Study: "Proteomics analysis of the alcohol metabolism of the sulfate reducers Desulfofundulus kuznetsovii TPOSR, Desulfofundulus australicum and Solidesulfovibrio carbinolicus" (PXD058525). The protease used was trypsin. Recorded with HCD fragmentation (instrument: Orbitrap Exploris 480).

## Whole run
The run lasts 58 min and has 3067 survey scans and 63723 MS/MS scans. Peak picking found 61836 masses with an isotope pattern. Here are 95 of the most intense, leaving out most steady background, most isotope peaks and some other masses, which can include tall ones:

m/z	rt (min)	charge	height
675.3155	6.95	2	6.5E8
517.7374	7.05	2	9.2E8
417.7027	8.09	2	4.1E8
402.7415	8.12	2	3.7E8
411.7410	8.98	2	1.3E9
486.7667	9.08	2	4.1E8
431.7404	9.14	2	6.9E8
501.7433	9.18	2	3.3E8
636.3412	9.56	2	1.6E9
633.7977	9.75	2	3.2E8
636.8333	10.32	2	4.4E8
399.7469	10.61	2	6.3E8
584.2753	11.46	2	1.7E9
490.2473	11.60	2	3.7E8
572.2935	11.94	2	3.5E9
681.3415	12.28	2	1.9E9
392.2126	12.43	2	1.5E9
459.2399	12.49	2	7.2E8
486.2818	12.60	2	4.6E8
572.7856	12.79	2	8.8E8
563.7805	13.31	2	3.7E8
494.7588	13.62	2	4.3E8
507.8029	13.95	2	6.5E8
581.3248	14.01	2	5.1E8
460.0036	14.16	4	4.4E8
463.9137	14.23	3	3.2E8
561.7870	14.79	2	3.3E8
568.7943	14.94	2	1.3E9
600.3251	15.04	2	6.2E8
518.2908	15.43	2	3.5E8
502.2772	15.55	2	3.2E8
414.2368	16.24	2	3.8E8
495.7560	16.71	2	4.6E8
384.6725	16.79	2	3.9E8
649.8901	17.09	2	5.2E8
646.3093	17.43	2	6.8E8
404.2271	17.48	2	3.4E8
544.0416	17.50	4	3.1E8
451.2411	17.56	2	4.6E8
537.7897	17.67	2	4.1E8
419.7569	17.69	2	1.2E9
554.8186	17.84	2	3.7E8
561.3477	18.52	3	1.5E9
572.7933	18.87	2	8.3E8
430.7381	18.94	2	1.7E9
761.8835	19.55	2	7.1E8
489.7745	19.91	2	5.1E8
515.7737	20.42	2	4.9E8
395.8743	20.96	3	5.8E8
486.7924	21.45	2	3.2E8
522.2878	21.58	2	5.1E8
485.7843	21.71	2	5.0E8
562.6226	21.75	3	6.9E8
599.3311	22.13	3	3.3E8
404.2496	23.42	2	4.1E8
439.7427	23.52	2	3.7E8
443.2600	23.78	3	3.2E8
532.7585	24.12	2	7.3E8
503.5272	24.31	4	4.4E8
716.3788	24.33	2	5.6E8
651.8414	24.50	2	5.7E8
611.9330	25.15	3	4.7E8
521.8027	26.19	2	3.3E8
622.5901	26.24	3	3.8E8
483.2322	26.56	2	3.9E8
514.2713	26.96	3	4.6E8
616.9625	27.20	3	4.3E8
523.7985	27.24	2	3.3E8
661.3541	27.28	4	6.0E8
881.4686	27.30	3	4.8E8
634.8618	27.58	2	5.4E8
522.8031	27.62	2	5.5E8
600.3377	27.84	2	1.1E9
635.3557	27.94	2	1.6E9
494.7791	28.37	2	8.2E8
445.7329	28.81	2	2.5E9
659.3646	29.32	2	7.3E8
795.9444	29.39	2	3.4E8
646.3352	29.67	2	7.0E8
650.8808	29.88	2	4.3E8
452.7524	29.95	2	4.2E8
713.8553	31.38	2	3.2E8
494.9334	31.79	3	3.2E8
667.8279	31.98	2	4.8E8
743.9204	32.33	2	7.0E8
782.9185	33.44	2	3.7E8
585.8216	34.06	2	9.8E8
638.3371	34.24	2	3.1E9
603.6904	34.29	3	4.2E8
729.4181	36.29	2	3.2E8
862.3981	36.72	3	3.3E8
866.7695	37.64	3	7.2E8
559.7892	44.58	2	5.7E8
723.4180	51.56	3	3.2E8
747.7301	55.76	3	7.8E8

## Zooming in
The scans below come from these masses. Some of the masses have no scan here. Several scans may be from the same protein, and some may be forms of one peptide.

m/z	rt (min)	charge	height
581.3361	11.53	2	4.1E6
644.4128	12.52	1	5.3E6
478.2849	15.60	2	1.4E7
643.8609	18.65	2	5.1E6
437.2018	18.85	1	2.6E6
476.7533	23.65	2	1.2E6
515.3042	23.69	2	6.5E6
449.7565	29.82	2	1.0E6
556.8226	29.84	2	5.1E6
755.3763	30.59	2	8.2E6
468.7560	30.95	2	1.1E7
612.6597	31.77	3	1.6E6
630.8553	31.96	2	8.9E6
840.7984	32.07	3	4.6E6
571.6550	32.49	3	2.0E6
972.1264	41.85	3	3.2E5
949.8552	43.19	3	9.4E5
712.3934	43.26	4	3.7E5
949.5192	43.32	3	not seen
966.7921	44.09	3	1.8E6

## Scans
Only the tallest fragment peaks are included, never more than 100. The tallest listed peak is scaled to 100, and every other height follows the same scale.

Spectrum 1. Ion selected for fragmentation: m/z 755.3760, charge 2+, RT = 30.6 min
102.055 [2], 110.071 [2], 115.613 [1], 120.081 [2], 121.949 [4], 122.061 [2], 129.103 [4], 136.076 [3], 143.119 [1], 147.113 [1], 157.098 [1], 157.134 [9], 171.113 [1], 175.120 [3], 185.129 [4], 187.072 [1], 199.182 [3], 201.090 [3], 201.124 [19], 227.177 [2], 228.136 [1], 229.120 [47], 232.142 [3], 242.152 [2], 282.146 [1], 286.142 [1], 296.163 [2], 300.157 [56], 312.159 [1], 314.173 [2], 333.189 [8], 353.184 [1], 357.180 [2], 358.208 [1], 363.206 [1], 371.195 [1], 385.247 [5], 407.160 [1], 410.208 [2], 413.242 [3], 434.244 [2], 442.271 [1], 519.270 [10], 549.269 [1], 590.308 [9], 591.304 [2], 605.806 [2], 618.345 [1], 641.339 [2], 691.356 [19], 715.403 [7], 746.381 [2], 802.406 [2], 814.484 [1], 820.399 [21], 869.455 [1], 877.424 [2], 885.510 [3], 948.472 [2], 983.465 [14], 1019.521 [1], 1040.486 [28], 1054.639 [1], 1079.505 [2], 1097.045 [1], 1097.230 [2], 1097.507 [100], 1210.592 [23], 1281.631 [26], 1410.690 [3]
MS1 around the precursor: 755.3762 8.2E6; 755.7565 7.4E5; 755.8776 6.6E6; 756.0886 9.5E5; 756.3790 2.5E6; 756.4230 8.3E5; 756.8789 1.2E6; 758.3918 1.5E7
Rank 1: VEALGGYETAWTGR [confident]
Fragment annotation:
102.055 immonium E
136.076 immonium Y
143.119 internal LG-CO
157.134 internal AL-CO
171.113 internal LG
175.120 y1
185.129 internal AL
201.090 internal EA
201.124 a2
228.136 internal LGG
229.120 b2
232.142 y2
242.152 internal ALG
282.146 b3-H2O
296.163 internal EAL-H2O
300.157 b3
314.173 internal EAL
333.189 y3
371.195 internal EALG
385.247 a4
407.160 internal GGYE
413.242 b4
519.270 y4
590.308 y5
691.356 y6
820.399 y7
983.465 y8
1040.486 y9
1079.505 y10-H2O
1097.507 y10
1210.592 y11
1281.631 y12

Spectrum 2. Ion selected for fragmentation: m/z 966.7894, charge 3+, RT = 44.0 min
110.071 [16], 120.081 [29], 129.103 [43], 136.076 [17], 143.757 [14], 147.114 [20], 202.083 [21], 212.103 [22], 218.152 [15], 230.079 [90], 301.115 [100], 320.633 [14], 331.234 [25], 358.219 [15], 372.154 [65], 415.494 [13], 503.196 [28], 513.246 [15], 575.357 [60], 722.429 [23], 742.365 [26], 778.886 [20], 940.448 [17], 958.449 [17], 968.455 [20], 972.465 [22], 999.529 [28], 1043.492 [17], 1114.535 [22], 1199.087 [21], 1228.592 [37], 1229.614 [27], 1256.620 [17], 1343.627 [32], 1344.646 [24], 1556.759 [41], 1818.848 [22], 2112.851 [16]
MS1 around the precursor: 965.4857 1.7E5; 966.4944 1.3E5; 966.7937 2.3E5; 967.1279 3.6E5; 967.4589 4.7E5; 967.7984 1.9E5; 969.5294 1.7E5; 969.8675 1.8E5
Rank 1: NDAAMVAGTHLFDPETNDYNFPFLAK [confident]
Fragment annotation:
110.071 immonium H
120.081 immonium F
129.103 y1-H2O
136.076 immonium Y
147.114 y1
202.083 a2
218.152 y2
230.079 b2
301.115 b3
331.234 y3
372.154 b4
503.196 b5
513.246 internal HLFD
575.357 y5
722.429 y6
999.529 y8
1228.592 b12
1343.627 b13

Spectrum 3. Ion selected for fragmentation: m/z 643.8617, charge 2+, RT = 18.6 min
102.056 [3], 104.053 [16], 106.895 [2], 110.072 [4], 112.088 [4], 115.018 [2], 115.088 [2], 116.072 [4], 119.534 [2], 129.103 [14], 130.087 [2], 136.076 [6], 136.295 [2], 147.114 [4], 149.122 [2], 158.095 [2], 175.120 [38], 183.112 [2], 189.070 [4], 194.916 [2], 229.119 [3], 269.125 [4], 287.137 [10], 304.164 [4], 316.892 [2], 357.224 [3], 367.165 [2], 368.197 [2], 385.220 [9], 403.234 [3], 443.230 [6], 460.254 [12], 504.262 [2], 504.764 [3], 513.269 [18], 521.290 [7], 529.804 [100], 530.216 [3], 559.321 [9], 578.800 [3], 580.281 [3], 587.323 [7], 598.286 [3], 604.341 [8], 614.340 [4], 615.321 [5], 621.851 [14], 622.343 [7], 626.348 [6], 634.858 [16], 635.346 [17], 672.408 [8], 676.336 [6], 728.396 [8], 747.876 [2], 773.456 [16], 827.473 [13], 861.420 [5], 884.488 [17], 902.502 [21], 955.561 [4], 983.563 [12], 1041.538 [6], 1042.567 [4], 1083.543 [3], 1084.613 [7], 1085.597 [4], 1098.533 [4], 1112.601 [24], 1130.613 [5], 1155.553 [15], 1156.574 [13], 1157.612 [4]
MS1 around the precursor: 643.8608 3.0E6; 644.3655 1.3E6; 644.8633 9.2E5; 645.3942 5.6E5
Rank 1: LDRETLVGVER [confident]
Fragment annotation:
102.056 immonium E
112.088 immonium R-NH3
158.095 y1-NH3
175.120 y1
229.119 b2
287.137 y2-NH3
304.164 y2
357.224 a3
368.197 b3-NH3
385.220 b3
403.234 y3
443.230 y4-NH3
460.254 y4
521.290 y9-NH3 2+
529.804 y9 2+
559.321 y5
578.800 y10-NH3 2+
587.323 y10 2+
598.286 b5-NH3
615.321 b5
634.858 precursor-H2O 2+
635.346 precursor-NH3 2+
672.408 y6
728.396 b6
773.456 y7
827.473 b7
884.488 b8
902.502 y8
955.561 a9
983.563 b9
1084.613 a10
1112.601 b10

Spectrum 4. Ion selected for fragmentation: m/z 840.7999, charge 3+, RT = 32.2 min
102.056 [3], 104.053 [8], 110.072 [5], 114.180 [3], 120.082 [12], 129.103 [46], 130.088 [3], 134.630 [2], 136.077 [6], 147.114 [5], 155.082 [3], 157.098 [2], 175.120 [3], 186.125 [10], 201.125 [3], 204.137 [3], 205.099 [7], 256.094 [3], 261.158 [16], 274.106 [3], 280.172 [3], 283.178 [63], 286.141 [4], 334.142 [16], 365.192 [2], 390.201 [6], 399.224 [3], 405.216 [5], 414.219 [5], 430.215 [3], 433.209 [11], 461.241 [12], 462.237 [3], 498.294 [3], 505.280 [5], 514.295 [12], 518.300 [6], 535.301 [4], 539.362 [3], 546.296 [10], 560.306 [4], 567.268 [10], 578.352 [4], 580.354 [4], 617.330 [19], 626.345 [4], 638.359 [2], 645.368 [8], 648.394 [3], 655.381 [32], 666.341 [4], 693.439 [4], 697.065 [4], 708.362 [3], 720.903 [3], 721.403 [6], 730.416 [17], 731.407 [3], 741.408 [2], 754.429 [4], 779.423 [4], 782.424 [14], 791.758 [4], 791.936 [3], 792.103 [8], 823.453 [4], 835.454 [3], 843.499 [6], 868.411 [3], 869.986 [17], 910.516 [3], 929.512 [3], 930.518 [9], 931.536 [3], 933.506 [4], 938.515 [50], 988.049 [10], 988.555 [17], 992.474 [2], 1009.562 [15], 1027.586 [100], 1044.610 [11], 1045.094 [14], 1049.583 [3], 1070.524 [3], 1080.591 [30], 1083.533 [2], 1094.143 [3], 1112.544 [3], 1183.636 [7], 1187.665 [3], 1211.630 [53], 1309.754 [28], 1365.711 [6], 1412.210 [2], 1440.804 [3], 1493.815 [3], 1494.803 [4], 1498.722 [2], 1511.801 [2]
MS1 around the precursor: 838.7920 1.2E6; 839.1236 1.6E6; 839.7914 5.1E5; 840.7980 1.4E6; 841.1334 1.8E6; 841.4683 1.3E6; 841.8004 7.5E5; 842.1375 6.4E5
Rank 1: FGEVLVHGVAAMPGKPSLLGVAEGGK [confident]
Fragment annotation:
102.056 immonium E
104.053 immonium M
110.072 immonium H
120.082 immonium F
129.103 y1-H2O
130.088 y1-NH3
147.114 y1
155.082 internal PG
157.098 internal GV
186.125 y2-H2O
201.125 internal SL
204.137 y2
205.099 b2
261.158 y3
283.178 internal PGK
286.141 internal GEV
334.142 b3
390.201 y4
399.224 internal GEVL
405.216 a4
414.219 internal MPGK
433.209 b4
461.241 y5
505.280 b10 2+
514.295 y11 2+
518.300 a5
546.296 b5
560.306 y6
617.330 y7
645.368 b6
655.381 y14 2+
720.903 y15 2+
721.403 y15 2+ isotope
730.416 y8
754.429 a7
782.424 b7
791.936 y17 2+
843.499 y9
869.986 y19 2+
910.516 a9
929.512 y20-H2O 2+
938.515 b9
988.049 y21 2+
988.555 y21 2+ isotope
1009.562 b10
1027.586 y11
1080.591 b11
1183.636 a12
1211.630 b12
1309.754 y14
1365.711 b14
1440.804 y15
1493.815 b15
1494.803 y16-NH3

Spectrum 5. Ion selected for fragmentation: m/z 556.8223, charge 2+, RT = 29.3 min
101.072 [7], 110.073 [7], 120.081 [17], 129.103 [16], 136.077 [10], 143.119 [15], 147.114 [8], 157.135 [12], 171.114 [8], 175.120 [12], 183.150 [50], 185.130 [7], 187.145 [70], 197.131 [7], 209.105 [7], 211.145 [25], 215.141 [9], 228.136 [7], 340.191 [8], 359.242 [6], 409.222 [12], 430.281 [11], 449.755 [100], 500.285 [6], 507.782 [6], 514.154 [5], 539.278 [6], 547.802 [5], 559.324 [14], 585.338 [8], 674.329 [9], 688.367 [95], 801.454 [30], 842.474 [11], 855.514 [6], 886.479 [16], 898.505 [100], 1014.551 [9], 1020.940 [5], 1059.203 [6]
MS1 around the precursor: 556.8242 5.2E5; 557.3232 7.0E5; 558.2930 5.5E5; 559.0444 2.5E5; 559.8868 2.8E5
Rank 1: TIPIEEALAR [confident]
Fragment annotation:
157.135 internal AL-CO
175.120 y1
183.150 internal IP-CO
185.130 internal AL
187.145 a2
197.131 b2-H2O
211.145 internal IP
215.141 b2
340.191 internal PIE
359.242 y3
430.281 y4
449.755 y8 2+
559.324 y5
688.367 y6
801.454 y7
898.505 y8

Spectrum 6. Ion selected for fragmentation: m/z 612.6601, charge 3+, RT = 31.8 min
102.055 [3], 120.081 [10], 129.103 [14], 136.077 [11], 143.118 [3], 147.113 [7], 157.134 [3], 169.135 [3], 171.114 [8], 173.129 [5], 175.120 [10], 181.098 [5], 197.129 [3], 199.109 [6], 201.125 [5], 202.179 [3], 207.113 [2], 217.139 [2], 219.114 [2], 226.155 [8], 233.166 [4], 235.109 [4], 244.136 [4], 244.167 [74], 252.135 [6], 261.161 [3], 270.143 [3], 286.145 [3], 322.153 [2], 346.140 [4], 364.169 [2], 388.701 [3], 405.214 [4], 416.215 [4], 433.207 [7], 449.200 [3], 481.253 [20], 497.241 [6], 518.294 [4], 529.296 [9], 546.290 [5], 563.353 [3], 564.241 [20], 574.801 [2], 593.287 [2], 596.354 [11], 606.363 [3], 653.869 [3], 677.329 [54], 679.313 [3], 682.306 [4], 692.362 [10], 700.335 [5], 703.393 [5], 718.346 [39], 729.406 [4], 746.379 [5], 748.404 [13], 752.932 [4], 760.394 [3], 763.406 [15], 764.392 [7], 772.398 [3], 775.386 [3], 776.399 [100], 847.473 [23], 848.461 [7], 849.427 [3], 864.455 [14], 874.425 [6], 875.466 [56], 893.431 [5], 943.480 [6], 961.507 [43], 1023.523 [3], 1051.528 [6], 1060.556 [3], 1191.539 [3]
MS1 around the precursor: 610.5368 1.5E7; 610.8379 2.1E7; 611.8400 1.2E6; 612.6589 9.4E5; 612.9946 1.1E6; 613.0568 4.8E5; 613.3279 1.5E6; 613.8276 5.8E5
Rank 1: ERYDLVVPTAYLGDPK [confident]
Fragment annotation:
102.055 a1
129.103 y1-H2O
136.077 immonium Y
143.118 internal LG-CO
147.113 y1
169.135 internal VP-CO
171.114 internal LG
181.098 internal PT-H2O
197.129 internal VP
199.109 internal PT
207.113 internal AY-CO
226.155 y2-H2O
235.109 internal AY
244.167 y2
252.135 internal PTA-H2O
270.143 internal PTA
286.145 b2
388.701 b6 2+
405.214 internal AYLG
416.215 y4
433.207 internal PTAY
481.253 y9 2+
529.296 y5
546.290 internal PTAYL
564.241 b4
677.329 b5
692.362 y6
746.379 y7-NH3
748.404 a6
763.406 y7
776.399 b6
847.473 a7
864.455 y8
875.466 b7
943.480 y9-H2O
961.507 y9
1060.556 y10

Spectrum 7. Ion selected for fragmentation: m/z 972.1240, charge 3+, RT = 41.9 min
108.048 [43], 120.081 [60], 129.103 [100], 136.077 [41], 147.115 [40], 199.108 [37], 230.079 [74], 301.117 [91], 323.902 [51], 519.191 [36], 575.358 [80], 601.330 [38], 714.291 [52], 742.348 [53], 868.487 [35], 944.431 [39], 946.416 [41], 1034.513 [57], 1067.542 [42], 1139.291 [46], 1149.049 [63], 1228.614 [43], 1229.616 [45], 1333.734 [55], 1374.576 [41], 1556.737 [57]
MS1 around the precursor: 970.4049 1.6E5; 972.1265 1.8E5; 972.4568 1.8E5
Against scan 2, the neutral mass is about 16.00 Da heavier. Shared peaks include that scan's b2, b3, y1 and y5. Moved by the same mass: scan 2's b5 to 519.191.
Rank 1: NDAAM(+15.99)VAGTHLFDPETNDYNFPFLAK [probable]
Fragment annotation:
120.081 immonium F
129.103 y1-H2O
136.077 immonium Y
147.115 y1
230.079 b2
301.117 b3
519.191 b5
575.358 y5
1034.513 y17 2+
1149.049 y20 2+
1228.614 y10
1229.616 y10 isotope

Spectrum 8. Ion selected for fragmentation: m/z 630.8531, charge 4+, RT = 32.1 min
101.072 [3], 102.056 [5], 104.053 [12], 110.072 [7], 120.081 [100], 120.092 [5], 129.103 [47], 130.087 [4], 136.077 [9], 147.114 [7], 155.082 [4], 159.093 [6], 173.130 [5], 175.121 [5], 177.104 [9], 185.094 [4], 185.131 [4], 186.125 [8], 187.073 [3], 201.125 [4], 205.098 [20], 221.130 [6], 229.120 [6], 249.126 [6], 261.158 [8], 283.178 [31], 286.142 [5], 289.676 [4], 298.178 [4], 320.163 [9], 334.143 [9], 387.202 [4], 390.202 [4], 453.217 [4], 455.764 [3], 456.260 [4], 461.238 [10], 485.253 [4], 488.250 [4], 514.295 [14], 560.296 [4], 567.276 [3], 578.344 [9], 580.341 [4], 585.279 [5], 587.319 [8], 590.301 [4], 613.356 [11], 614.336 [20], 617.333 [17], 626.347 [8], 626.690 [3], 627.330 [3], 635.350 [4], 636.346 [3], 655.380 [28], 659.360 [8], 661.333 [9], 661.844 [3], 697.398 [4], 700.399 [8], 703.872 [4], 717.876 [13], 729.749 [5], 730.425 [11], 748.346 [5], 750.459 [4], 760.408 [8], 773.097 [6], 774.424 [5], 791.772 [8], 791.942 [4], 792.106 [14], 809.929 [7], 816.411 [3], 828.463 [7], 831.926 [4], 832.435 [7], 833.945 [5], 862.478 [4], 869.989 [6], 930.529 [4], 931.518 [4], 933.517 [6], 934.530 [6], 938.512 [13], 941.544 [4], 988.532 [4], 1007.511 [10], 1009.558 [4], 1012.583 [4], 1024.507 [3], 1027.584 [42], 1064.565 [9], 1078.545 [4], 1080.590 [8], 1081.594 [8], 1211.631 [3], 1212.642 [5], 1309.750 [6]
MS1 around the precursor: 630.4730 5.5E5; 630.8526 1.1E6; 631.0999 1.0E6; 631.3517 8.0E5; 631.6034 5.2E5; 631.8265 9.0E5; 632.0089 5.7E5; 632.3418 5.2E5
The same neutral mass as scan 4, in a different charge state and at about the same time. The peaks in common include scan 4's y7, y8, y11, y11 2+, y14, y14 2+, y17 2+ and y19 2+.
Rank 1: FGEVLVHGVAAMPGKPSLLGVAEGGK [confident]
Fragment annotation:
102.056 immonium E
104.053 immonium M
110.072 immonium H
120.081 immonium F
129.103 y1-H2O
130.087 y1-NH3
147.114 y1
155.082 internal PG
173.130 internal SL-CO
177.104 a2
185.094 internal PS
186.125 y2-H2O
187.073 internal GE
201.125 internal SL
205.098 b2
229.120 internal EV
261.158 y3
283.178 internal PGK
286.142 internal GEV
298.178 internal PSL
334.143 b3
390.202 y4
461.238 y5
514.295 y11 2+
560.296 y6
578.344 y12 2+
617.333 y7
626.347 precursor-H2O 4+
635.350 b19 3+
655.380 y14 2+
729.749 y23 3+
730.425 y8
773.097 b24 3+
791.772 y25 3+
791.942 y17 2+
792.106 b25 3+
869.989 y19 2+
930.529 y10
938.512 b9
1009.558 b10
1027.584 y11
1080.590 b11
1081.594 b11 isotope
1211.631 b12
1212.642 b12 isotope
1309.750 y14
Probably mixed in: TFALQIVTPDR/2 at m/z 630.86, with y1 175.121, b2 249.126, b3 320.163, y3 387.202, y4 488.250, y5 587.319, y6 700.399, y7 828.463, y8 941.544, y9 1012.583

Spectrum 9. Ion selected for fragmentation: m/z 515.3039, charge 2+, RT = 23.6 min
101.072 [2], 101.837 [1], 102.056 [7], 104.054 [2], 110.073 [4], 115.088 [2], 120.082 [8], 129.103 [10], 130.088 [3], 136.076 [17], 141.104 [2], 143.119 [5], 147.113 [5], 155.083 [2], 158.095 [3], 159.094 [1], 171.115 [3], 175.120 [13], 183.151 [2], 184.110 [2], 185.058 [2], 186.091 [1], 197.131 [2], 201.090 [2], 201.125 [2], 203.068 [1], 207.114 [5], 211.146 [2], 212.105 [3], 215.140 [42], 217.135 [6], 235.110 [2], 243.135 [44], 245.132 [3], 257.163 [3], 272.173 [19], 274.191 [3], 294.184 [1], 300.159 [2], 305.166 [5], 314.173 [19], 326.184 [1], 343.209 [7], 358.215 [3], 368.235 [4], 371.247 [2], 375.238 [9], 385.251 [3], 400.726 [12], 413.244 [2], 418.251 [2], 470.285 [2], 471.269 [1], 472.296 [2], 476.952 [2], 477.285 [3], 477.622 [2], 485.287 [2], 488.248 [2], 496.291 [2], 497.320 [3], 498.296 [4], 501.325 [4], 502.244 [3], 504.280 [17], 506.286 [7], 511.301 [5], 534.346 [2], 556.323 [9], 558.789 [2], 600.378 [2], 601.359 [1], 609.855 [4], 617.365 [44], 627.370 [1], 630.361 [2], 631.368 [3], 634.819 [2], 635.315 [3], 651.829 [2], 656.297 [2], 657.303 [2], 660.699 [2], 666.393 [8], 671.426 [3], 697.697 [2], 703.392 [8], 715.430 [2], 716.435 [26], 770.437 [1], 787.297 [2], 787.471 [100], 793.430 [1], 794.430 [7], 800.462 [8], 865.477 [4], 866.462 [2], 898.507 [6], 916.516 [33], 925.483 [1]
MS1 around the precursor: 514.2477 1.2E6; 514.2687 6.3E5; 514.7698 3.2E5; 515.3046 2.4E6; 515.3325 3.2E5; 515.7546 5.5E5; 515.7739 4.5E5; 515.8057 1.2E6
Rank 1: IEAVLETVR [confident]
Fragment annotation:
102.056 immonium E
143.119 internal AV-CO
158.095 y1-NH3
171.115 internal AV
175.120 y1
201.090 internal EA
201.125 internal TV
215.140 a2
243.135 b2
257.163 y2-NH3
274.191 y2
300.159 internal EAV
314.173 b3
375.238 y3
413.244 b4
504.280 y4
617.365 y5
716.435 y6
787.471 y7
898.507 y8-H2O
916.516 y8

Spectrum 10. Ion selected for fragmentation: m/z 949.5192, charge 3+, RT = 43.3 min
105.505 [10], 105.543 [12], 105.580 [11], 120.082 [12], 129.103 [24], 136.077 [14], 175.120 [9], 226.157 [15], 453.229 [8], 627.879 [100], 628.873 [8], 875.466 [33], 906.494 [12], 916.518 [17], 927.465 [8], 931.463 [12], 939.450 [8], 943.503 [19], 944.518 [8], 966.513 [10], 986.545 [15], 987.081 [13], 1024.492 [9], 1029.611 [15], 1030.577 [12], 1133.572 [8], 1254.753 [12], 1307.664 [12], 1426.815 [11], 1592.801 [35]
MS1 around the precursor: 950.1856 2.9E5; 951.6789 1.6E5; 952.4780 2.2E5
Against scan 6, the neutral mass is about 1010.58 Da heavier. Shared peaks include that scan's b7. Moved by the same mass, divided by the ion's charge: scan 6's y2 to 1254.753 (y11 here), y4 to 1426.815 (y13 here), y9 2+ to 986.545 (y18 2+ here).
Rank 1: ERYDLVVPTAYLGDPKIEAVLETVR [probable]
Fragment annotation:
136.077 immonium Y
175.120 y1
226.157 internal PK
627.879 y11 2+
875.466 b7
916.518 y8
943.503 precursor-H2O 3+
986.545 y18 2+
1029.611 y9
1254.753 y11
1307.664 b11
1426.815 y13
1592.801 b14

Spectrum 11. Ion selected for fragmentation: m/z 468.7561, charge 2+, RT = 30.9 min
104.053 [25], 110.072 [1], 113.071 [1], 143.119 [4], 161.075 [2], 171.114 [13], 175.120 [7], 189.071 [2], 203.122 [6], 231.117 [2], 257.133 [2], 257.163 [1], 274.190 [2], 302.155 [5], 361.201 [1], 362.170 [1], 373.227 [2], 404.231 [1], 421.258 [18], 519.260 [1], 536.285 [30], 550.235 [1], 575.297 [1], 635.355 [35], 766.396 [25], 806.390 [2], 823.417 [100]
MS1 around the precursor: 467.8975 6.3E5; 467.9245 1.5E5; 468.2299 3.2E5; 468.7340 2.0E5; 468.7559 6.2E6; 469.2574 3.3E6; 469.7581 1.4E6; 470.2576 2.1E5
Rank 1: IGMVDFVR [confident]
Fragment annotation:
104.053 immonium M
143.119 a2
161.075 internal GM-CO
171.114 b2
175.120 y1
189.071 internal GM
203.122 internal MV-CO
231.117 internal MV
257.163 y2-NH3
274.190 y2
302.155 b3
362.170 internal VDF
404.231 y3-NH3
421.258 y3
519.260 y4-NH3
536.285 y4
635.355 y5
766.396 y6
806.390 y7-NH3
823.417 y7

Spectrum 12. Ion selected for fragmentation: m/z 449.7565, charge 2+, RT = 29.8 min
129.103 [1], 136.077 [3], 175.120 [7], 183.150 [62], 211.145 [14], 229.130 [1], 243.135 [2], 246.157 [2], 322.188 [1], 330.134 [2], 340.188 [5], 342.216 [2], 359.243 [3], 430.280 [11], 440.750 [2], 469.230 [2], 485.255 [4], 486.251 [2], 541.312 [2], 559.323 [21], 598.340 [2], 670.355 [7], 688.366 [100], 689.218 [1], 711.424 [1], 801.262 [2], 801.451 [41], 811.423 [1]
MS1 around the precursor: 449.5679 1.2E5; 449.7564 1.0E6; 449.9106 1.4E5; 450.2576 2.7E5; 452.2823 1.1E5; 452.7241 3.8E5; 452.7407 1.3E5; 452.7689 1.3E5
Compared with scan 5, this peptide measures about 214.13 Da lighter. The two peak together, so the shorter may have broken off the longer in the ion source. The peaks in common include that scan's y1, y3, y4, y5, y6 and y7.
Rank 1: PIEEALAR [confident]
Fragment annotation:
175.120 y1
183.150 a2
211.145 b2
229.130 y2-NH3
243.135 internal IE
246.157 y2
330.134 internal EEA
340.188 b3
342.216 y3-NH3
359.243 y3
430.280 y4
440.750 precursor-H2O 2+
469.230 b4
541.312 y5-H2O
559.323 y5
670.355 y6-H2O
688.366 y6
801.451 y7

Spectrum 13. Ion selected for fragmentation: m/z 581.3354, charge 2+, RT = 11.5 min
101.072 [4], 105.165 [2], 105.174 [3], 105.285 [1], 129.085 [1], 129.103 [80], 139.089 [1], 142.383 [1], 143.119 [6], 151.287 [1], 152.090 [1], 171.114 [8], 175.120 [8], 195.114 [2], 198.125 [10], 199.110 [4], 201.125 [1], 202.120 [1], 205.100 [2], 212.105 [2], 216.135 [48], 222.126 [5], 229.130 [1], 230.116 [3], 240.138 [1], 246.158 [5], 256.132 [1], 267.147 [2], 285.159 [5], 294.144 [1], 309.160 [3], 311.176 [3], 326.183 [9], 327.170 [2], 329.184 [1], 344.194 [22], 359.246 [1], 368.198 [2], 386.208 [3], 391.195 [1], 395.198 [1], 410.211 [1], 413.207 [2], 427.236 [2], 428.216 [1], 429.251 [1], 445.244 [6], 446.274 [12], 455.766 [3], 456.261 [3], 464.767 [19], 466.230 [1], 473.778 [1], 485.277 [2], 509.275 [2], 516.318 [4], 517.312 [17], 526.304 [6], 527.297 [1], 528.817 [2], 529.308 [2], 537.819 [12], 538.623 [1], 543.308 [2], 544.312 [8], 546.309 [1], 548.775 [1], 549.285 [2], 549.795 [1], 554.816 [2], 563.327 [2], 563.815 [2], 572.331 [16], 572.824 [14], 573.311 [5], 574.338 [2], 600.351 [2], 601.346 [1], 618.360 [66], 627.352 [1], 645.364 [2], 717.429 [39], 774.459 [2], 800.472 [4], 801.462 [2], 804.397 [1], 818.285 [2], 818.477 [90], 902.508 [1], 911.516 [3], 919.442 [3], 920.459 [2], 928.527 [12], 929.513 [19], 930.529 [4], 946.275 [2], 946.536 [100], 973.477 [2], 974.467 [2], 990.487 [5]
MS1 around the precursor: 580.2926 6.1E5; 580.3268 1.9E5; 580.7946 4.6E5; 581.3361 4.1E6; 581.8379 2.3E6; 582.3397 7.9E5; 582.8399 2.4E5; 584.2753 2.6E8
Rank 1: SKQTVTASLAR [confident]
Fragment annotation:
101.072 immonium Q
175.120 y1
198.125 b2-H2O
199.110 b2-NH3
201.125 internal TV
202.120 internal QT-CO
212.105 internal QT-H2O
216.135 b2
229.130 y2-NH3
230.116 internal QT
246.158 y2
326.183 b3-H2O
327.170 b3-NH3
329.184 internal QTV
344.194 b3
359.246 y3
427.236 b4-H2O
428.216 b4-NH3
429.251 y4-NH3
445.244 b4
446.274 y4
464.767 y9-H2O 2+
485.277 b10-H2O 2+
516.318 a5
517.312 y5
526.304 b5-H2O
528.817 y10-H2O 2+
529.308 y10-NH3 2+
537.819 y10 2+
544.312 b5
572.331 precursor-H2O 2+
572.824 precursor-NH3 2+
600.351 y6-H2O
618.360 y6
627.352 b6-H2O
645.364 b6
717.429 y7
800.472 y8-H2O
818.477 y8
928.527 y9-H2O
929.513 y9-NH3
946.536 y9

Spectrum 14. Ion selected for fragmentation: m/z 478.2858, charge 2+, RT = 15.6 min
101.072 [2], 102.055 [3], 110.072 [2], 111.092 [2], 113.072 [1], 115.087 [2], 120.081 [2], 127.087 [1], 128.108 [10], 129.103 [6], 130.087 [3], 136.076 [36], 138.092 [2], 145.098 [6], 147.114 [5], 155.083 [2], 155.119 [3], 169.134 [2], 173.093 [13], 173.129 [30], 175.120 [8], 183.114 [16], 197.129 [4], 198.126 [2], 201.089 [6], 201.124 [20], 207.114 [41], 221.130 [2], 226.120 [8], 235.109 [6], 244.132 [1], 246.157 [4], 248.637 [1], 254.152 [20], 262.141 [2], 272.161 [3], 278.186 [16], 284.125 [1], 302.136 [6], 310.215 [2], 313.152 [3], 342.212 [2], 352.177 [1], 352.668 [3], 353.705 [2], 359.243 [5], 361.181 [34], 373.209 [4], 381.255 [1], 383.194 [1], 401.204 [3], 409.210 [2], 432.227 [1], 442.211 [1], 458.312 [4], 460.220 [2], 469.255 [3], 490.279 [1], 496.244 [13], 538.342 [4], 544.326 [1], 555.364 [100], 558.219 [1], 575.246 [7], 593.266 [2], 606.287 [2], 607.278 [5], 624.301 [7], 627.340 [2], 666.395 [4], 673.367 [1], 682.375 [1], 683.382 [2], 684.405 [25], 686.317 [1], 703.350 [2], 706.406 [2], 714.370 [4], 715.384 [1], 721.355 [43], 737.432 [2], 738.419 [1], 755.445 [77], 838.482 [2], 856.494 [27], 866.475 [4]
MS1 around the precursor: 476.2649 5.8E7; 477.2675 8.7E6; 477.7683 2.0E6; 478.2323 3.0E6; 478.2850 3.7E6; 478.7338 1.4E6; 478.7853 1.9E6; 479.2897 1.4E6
Rank 1: VTAEPVIAR [confident]
Fragment annotation:
102.055 immonium E
145.098 internal TA-CO
155.083 internal TA-H2O
169.134 internal PV-CO
173.093 internal TA
173.129 a2
175.120 y1
183.114 b2-H2O
197.129 internal PV
201.089 internal AE
201.124 b2
246.157 y2
254.152 b3-H2O
272.161 b3
278.186 y5 2+
284.125 internal TAE-H2O
302.136 internal TAE
310.215 internal PVI
342.212 y3-NH3
359.243 y3
373.209 a4
381.255 internal PVIA
383.194 b4-H2O
401.204 b4
458.312 y4
538.342 y5-NH3
555.364 y5
666.395 y6-H2O
684.405 y6
737.432 y7-H2O
738.419 y7-NH3
755.445 y7
838.482 y8-H2O
856.494 y8
Probably mixed in: AYPQSFDK/2 at m/z 478.23, with y1 147.114, b2 235.109, y2 262.141, y3 409.210, b4 460.220, y4 496.244, y5 624.301, y6 721.355

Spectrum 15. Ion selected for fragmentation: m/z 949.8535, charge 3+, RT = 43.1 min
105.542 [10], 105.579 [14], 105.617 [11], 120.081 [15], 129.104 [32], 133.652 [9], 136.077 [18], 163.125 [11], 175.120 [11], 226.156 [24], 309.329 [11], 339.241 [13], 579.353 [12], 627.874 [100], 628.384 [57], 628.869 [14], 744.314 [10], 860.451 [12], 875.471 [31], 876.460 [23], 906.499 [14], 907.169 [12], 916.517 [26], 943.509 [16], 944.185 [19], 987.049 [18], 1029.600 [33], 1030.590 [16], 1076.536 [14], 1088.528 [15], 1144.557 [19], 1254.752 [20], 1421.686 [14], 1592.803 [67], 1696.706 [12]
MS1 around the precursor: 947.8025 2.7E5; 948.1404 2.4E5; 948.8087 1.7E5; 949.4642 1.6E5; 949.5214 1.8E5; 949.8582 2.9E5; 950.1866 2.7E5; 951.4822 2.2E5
Rank 1: ERYDLVVPTAYLGDPKIEAVLETVR at M+1 [probable]
Fragment annotation:
136.077 immonium Y
175.120 y1
226.156 internal PK
339.241 internal PKI
579.353 y10 2+
627.874 y11 2+
875.471 b7
916.517 y8
943.509 precursor-H2O 3+
1029.600 y9
1254.752 y11
1592.803 b14

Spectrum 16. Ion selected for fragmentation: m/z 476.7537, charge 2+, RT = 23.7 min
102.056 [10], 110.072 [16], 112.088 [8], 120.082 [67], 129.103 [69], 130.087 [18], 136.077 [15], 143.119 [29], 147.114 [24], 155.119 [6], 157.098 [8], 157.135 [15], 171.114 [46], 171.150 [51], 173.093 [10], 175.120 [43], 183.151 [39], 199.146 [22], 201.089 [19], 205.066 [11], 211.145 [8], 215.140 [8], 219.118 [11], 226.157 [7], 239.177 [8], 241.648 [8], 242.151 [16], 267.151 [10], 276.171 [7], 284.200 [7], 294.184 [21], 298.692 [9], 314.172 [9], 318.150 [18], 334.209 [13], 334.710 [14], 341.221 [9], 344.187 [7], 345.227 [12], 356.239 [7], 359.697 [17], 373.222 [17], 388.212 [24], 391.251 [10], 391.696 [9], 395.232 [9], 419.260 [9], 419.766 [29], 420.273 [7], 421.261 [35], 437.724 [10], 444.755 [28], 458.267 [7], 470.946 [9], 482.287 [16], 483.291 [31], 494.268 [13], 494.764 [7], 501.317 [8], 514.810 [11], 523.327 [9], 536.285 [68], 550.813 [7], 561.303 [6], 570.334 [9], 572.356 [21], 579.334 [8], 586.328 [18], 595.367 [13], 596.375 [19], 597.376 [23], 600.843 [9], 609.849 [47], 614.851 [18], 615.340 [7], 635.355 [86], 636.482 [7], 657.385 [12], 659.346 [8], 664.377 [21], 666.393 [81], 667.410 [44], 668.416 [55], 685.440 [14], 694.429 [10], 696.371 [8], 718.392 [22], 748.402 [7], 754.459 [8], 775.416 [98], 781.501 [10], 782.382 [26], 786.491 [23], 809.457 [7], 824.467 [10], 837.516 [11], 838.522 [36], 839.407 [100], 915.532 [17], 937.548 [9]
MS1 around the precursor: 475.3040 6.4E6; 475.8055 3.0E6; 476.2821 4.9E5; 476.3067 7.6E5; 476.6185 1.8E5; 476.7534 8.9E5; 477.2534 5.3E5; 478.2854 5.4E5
Against scan 11, this peptide measures about 16.00 Da heavier. The peaks in common include scan 11's b2, y1, y3, y4 and y5. Shifted by that mass: that scan's b3 to 318.150, y7 to 839.407.
Rank 1: IGM(+15.99)VDFVR [confident]
Fragment annotation:
112.088 immonium R-NH3
120.082 immonium F
143.119 a2
171.114 b2
175.120 y1
318.150 b3
359.697 y6-CH4SO 2+
391.696 y6 2+
421.261 y3
444.755 precursor-CH4SO 2+
536.285 y4
635.355 y5
718.392 y6-CH4SO
775.416 y7-CH4SO
839.407 y7
Probably mixed in: LGIALHGLR/2 at m/z 475.30, with b3 284.200, y3 345.227, y4 482.287, y5 595.367

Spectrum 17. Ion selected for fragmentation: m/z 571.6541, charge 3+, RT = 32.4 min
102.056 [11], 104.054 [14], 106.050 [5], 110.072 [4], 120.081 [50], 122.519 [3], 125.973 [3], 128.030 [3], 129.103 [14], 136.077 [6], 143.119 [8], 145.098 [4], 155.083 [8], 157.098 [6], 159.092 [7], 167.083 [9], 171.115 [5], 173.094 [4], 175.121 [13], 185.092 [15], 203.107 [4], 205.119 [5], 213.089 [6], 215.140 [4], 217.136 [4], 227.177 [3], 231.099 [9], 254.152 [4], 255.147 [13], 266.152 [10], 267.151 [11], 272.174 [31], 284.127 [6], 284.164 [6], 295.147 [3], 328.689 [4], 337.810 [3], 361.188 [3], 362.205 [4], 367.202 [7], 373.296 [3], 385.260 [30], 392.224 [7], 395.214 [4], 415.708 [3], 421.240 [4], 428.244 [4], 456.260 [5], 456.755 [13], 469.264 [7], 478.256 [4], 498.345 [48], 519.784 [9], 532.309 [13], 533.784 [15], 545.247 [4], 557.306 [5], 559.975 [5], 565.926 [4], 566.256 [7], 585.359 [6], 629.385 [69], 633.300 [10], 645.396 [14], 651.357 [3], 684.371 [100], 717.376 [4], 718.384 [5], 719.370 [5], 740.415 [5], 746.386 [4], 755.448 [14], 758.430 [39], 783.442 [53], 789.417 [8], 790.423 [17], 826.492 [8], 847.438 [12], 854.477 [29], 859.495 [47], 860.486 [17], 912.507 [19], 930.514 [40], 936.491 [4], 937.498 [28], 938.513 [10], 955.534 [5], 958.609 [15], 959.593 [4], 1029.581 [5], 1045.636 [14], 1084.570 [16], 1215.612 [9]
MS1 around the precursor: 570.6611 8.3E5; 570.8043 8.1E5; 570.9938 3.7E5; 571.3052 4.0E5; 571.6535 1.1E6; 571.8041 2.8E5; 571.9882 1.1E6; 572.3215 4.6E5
Rank 1: RIGEDIVATEMILPR [confident]
Fragment annotation:
102.056 immonium E
104.054 immonium M
143.119 internal IG-CO
145.098 internal AT-CO
155.083 internal AT-H2O
171.115 internal IG
173.094 internal AT
175.121 y1
213.089 internal TE-H2O
227.177 internal IL
231.099 internal TE
255.147 y2-NH3
272.174 y2
385.260 y3
392.224 b7 2+
421.240 y7-H2O 2+
456.260 b4
456.755 y8-H2O 2+
469.264 b9-H2O 2+
498.345 y4
533.784 b10-H2O 2+
629.385 y5
684.371 b6
740.415 y6-H2O
755.448 a7
758.430 y6
783.442 b7
854.477 b8
912.507 y8-H2O
930.514 y8
938.513 b9-NH3
955.534 b9
1029.581 y9
1084.570 b10
1215.612 b11

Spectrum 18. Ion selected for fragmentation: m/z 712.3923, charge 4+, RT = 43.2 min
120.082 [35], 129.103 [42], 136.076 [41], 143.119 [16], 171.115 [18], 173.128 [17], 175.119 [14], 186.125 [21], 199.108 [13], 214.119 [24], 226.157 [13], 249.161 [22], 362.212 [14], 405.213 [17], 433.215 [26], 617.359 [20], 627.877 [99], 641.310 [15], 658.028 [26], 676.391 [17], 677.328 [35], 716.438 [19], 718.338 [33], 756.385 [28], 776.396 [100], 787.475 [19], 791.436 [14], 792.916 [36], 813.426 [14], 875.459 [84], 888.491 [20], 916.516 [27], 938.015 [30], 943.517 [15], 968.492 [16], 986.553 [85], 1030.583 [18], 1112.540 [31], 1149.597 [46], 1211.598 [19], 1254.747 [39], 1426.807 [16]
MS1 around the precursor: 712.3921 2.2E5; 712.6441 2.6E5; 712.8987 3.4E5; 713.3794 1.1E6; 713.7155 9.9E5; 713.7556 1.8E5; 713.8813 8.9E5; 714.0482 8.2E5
Same neutral mass as scan 10, at another charge and at about the same time. Recurring here: that scan's b7, y1, y8, y11, y11 2+, y13 and y18 2+.
Rank 1: ERYDLVVPTAYLGDPKIEAVLETVR [probable]
Fragment annotation:
136.076 immonium Y
143.119 internal LG-CO
171.115 internal LG
175.119 y1
199.108 internal PT
226.157 internal PK
405.213 internal AYLG
617.359 y5
627.877 y11 2+
658.028 y18 3+
676.391 y12-H2O 2+
677.328 b5
716.438 y6
776.396 b6
787.475 y7
875.459 b7
916.516 y8
938.015 y17 2+
986.553 y18 2+
1254.747 y11
1426.807 y13

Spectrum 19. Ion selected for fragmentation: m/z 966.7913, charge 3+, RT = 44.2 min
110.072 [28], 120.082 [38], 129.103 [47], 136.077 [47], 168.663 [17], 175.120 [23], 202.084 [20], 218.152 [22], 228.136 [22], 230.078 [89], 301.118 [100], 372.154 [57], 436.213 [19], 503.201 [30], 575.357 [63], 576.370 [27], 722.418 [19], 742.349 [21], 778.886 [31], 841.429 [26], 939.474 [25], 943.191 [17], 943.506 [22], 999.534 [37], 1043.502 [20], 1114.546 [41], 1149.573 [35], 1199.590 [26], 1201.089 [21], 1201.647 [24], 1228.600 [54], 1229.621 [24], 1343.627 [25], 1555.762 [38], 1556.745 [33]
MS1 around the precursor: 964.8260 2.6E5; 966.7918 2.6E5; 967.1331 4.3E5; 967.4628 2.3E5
Same precursor as scan 2 and at about the same time. Recurring here: scan 2's b4, b5, b12, b13, y2, y5, y6 and y8.
Rank 1: NDAAMVAGTHLFDPETNDYNFPFLAK [probable]
Fragment annotation:
110.072 immonium H
120.082 immonium F
129.103 y1-H2O
136.077 immonium Y
202.084 a2
218.152 y2
228.136 internal VAG
230.078 b2
301.118 b3
372.154 b4
503.201 b5
575.357 y5
722.418 y6
999.534 y8
1114.546 y9
1228.600 b12
1343.627 b13
1555.762 y13

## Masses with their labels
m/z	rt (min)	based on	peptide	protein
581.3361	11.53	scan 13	SKQTVTASLAR	Molybdopterin molybdenumtransferase (A0A4V0YR49)
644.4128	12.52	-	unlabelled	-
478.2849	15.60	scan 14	VTAEPVIAR	Molybdopterin molybdenumtransferase (A0A4V0YR49)
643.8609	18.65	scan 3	LDRETLVGVER	Molybdopterin molybdenumtransferase (A0A4V0YR49)
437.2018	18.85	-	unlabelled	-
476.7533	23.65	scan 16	IGM(+15.99)VDFVR	Molybdopterin molybdenumtransferase (A0A4V0YR49)
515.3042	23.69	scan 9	IEAVLETVR	Molybdopterin molybdenumtransferase (A0A4V0YR49)
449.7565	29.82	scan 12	PIEEALAR	Molybdopterin molybdenumtransferase (A0A4V0YR49)
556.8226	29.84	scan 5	TIPIEEALAR	Molybdopterin molybdenumtransferase (A0A4V0YR49)
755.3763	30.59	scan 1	VEALGGYETAWTGR	Molybdopterin molybdenumtransferase (A0A4V0YR49)
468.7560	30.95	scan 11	IGMVDFVR	Molybdopterin molybdenumtransferase (A0A4V0YR49)
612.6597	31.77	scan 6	ERYDLVVPTAYLGDPK	Molybdopterin molybdenumtransferase (A0A4V0YR49)
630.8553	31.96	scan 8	FGEVLVHGVAAMPGKPSLLGVAEGGK	Molybdopterin molybdenumtransferase (A0A4V0YR49)
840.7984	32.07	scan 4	FGEVLVHGVAAMPGKPSLLGVAEGGK	Molybdopterin molybdenumtransferase (A0A4V0YR49)
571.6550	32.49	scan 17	RIGEDIVATEMILPR	Molybdopterin molybdenumtransferase (A0A4V0YR49)
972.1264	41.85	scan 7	NDAAM(+15.99)VAGTHLFDPETNDYNFPFLAK	Molybdopterin molybdenumtransferase (A0A4V0YR49)
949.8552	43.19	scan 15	ERYDLVVPTAYLGDPKIEAVLETVR at M+1	Molybdopterin molybdenumtransferase (A0A4V0YR49)
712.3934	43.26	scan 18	ERYDLVVPTAYLGDPKIEAVLETVR	Molybdopterin molybdenumtransferase (A0A4V0YR49)
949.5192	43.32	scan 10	ERYDLVVPTAYLGDPKIEAVLETVR	Molybdopterin molybdenumtransferase (A0A4V0YR49)
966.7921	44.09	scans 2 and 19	NDAAMVAGTHLFDPETNDYNFPFLAK	Molybdopterin molybdenumtransferase (A0A4V0YR49)

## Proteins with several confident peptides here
- Scans 1, 2, 3, 4, 5, 6, 7, 8, 9, 10, 11, 12, 13, 14, 15, 16, 17, 18 and 19: 13 peptides of Molybdopterin molybdenumtransferase (C3Y92_15530, A0A4V0YR49, Solidesulfovibrio carbinolicus). These scans cover residues 9-18, 23-33, 43-51, 132-146, 265-290, 324-334, 340-347, 451-476, 590-614 and 622-635 of its 645 residues.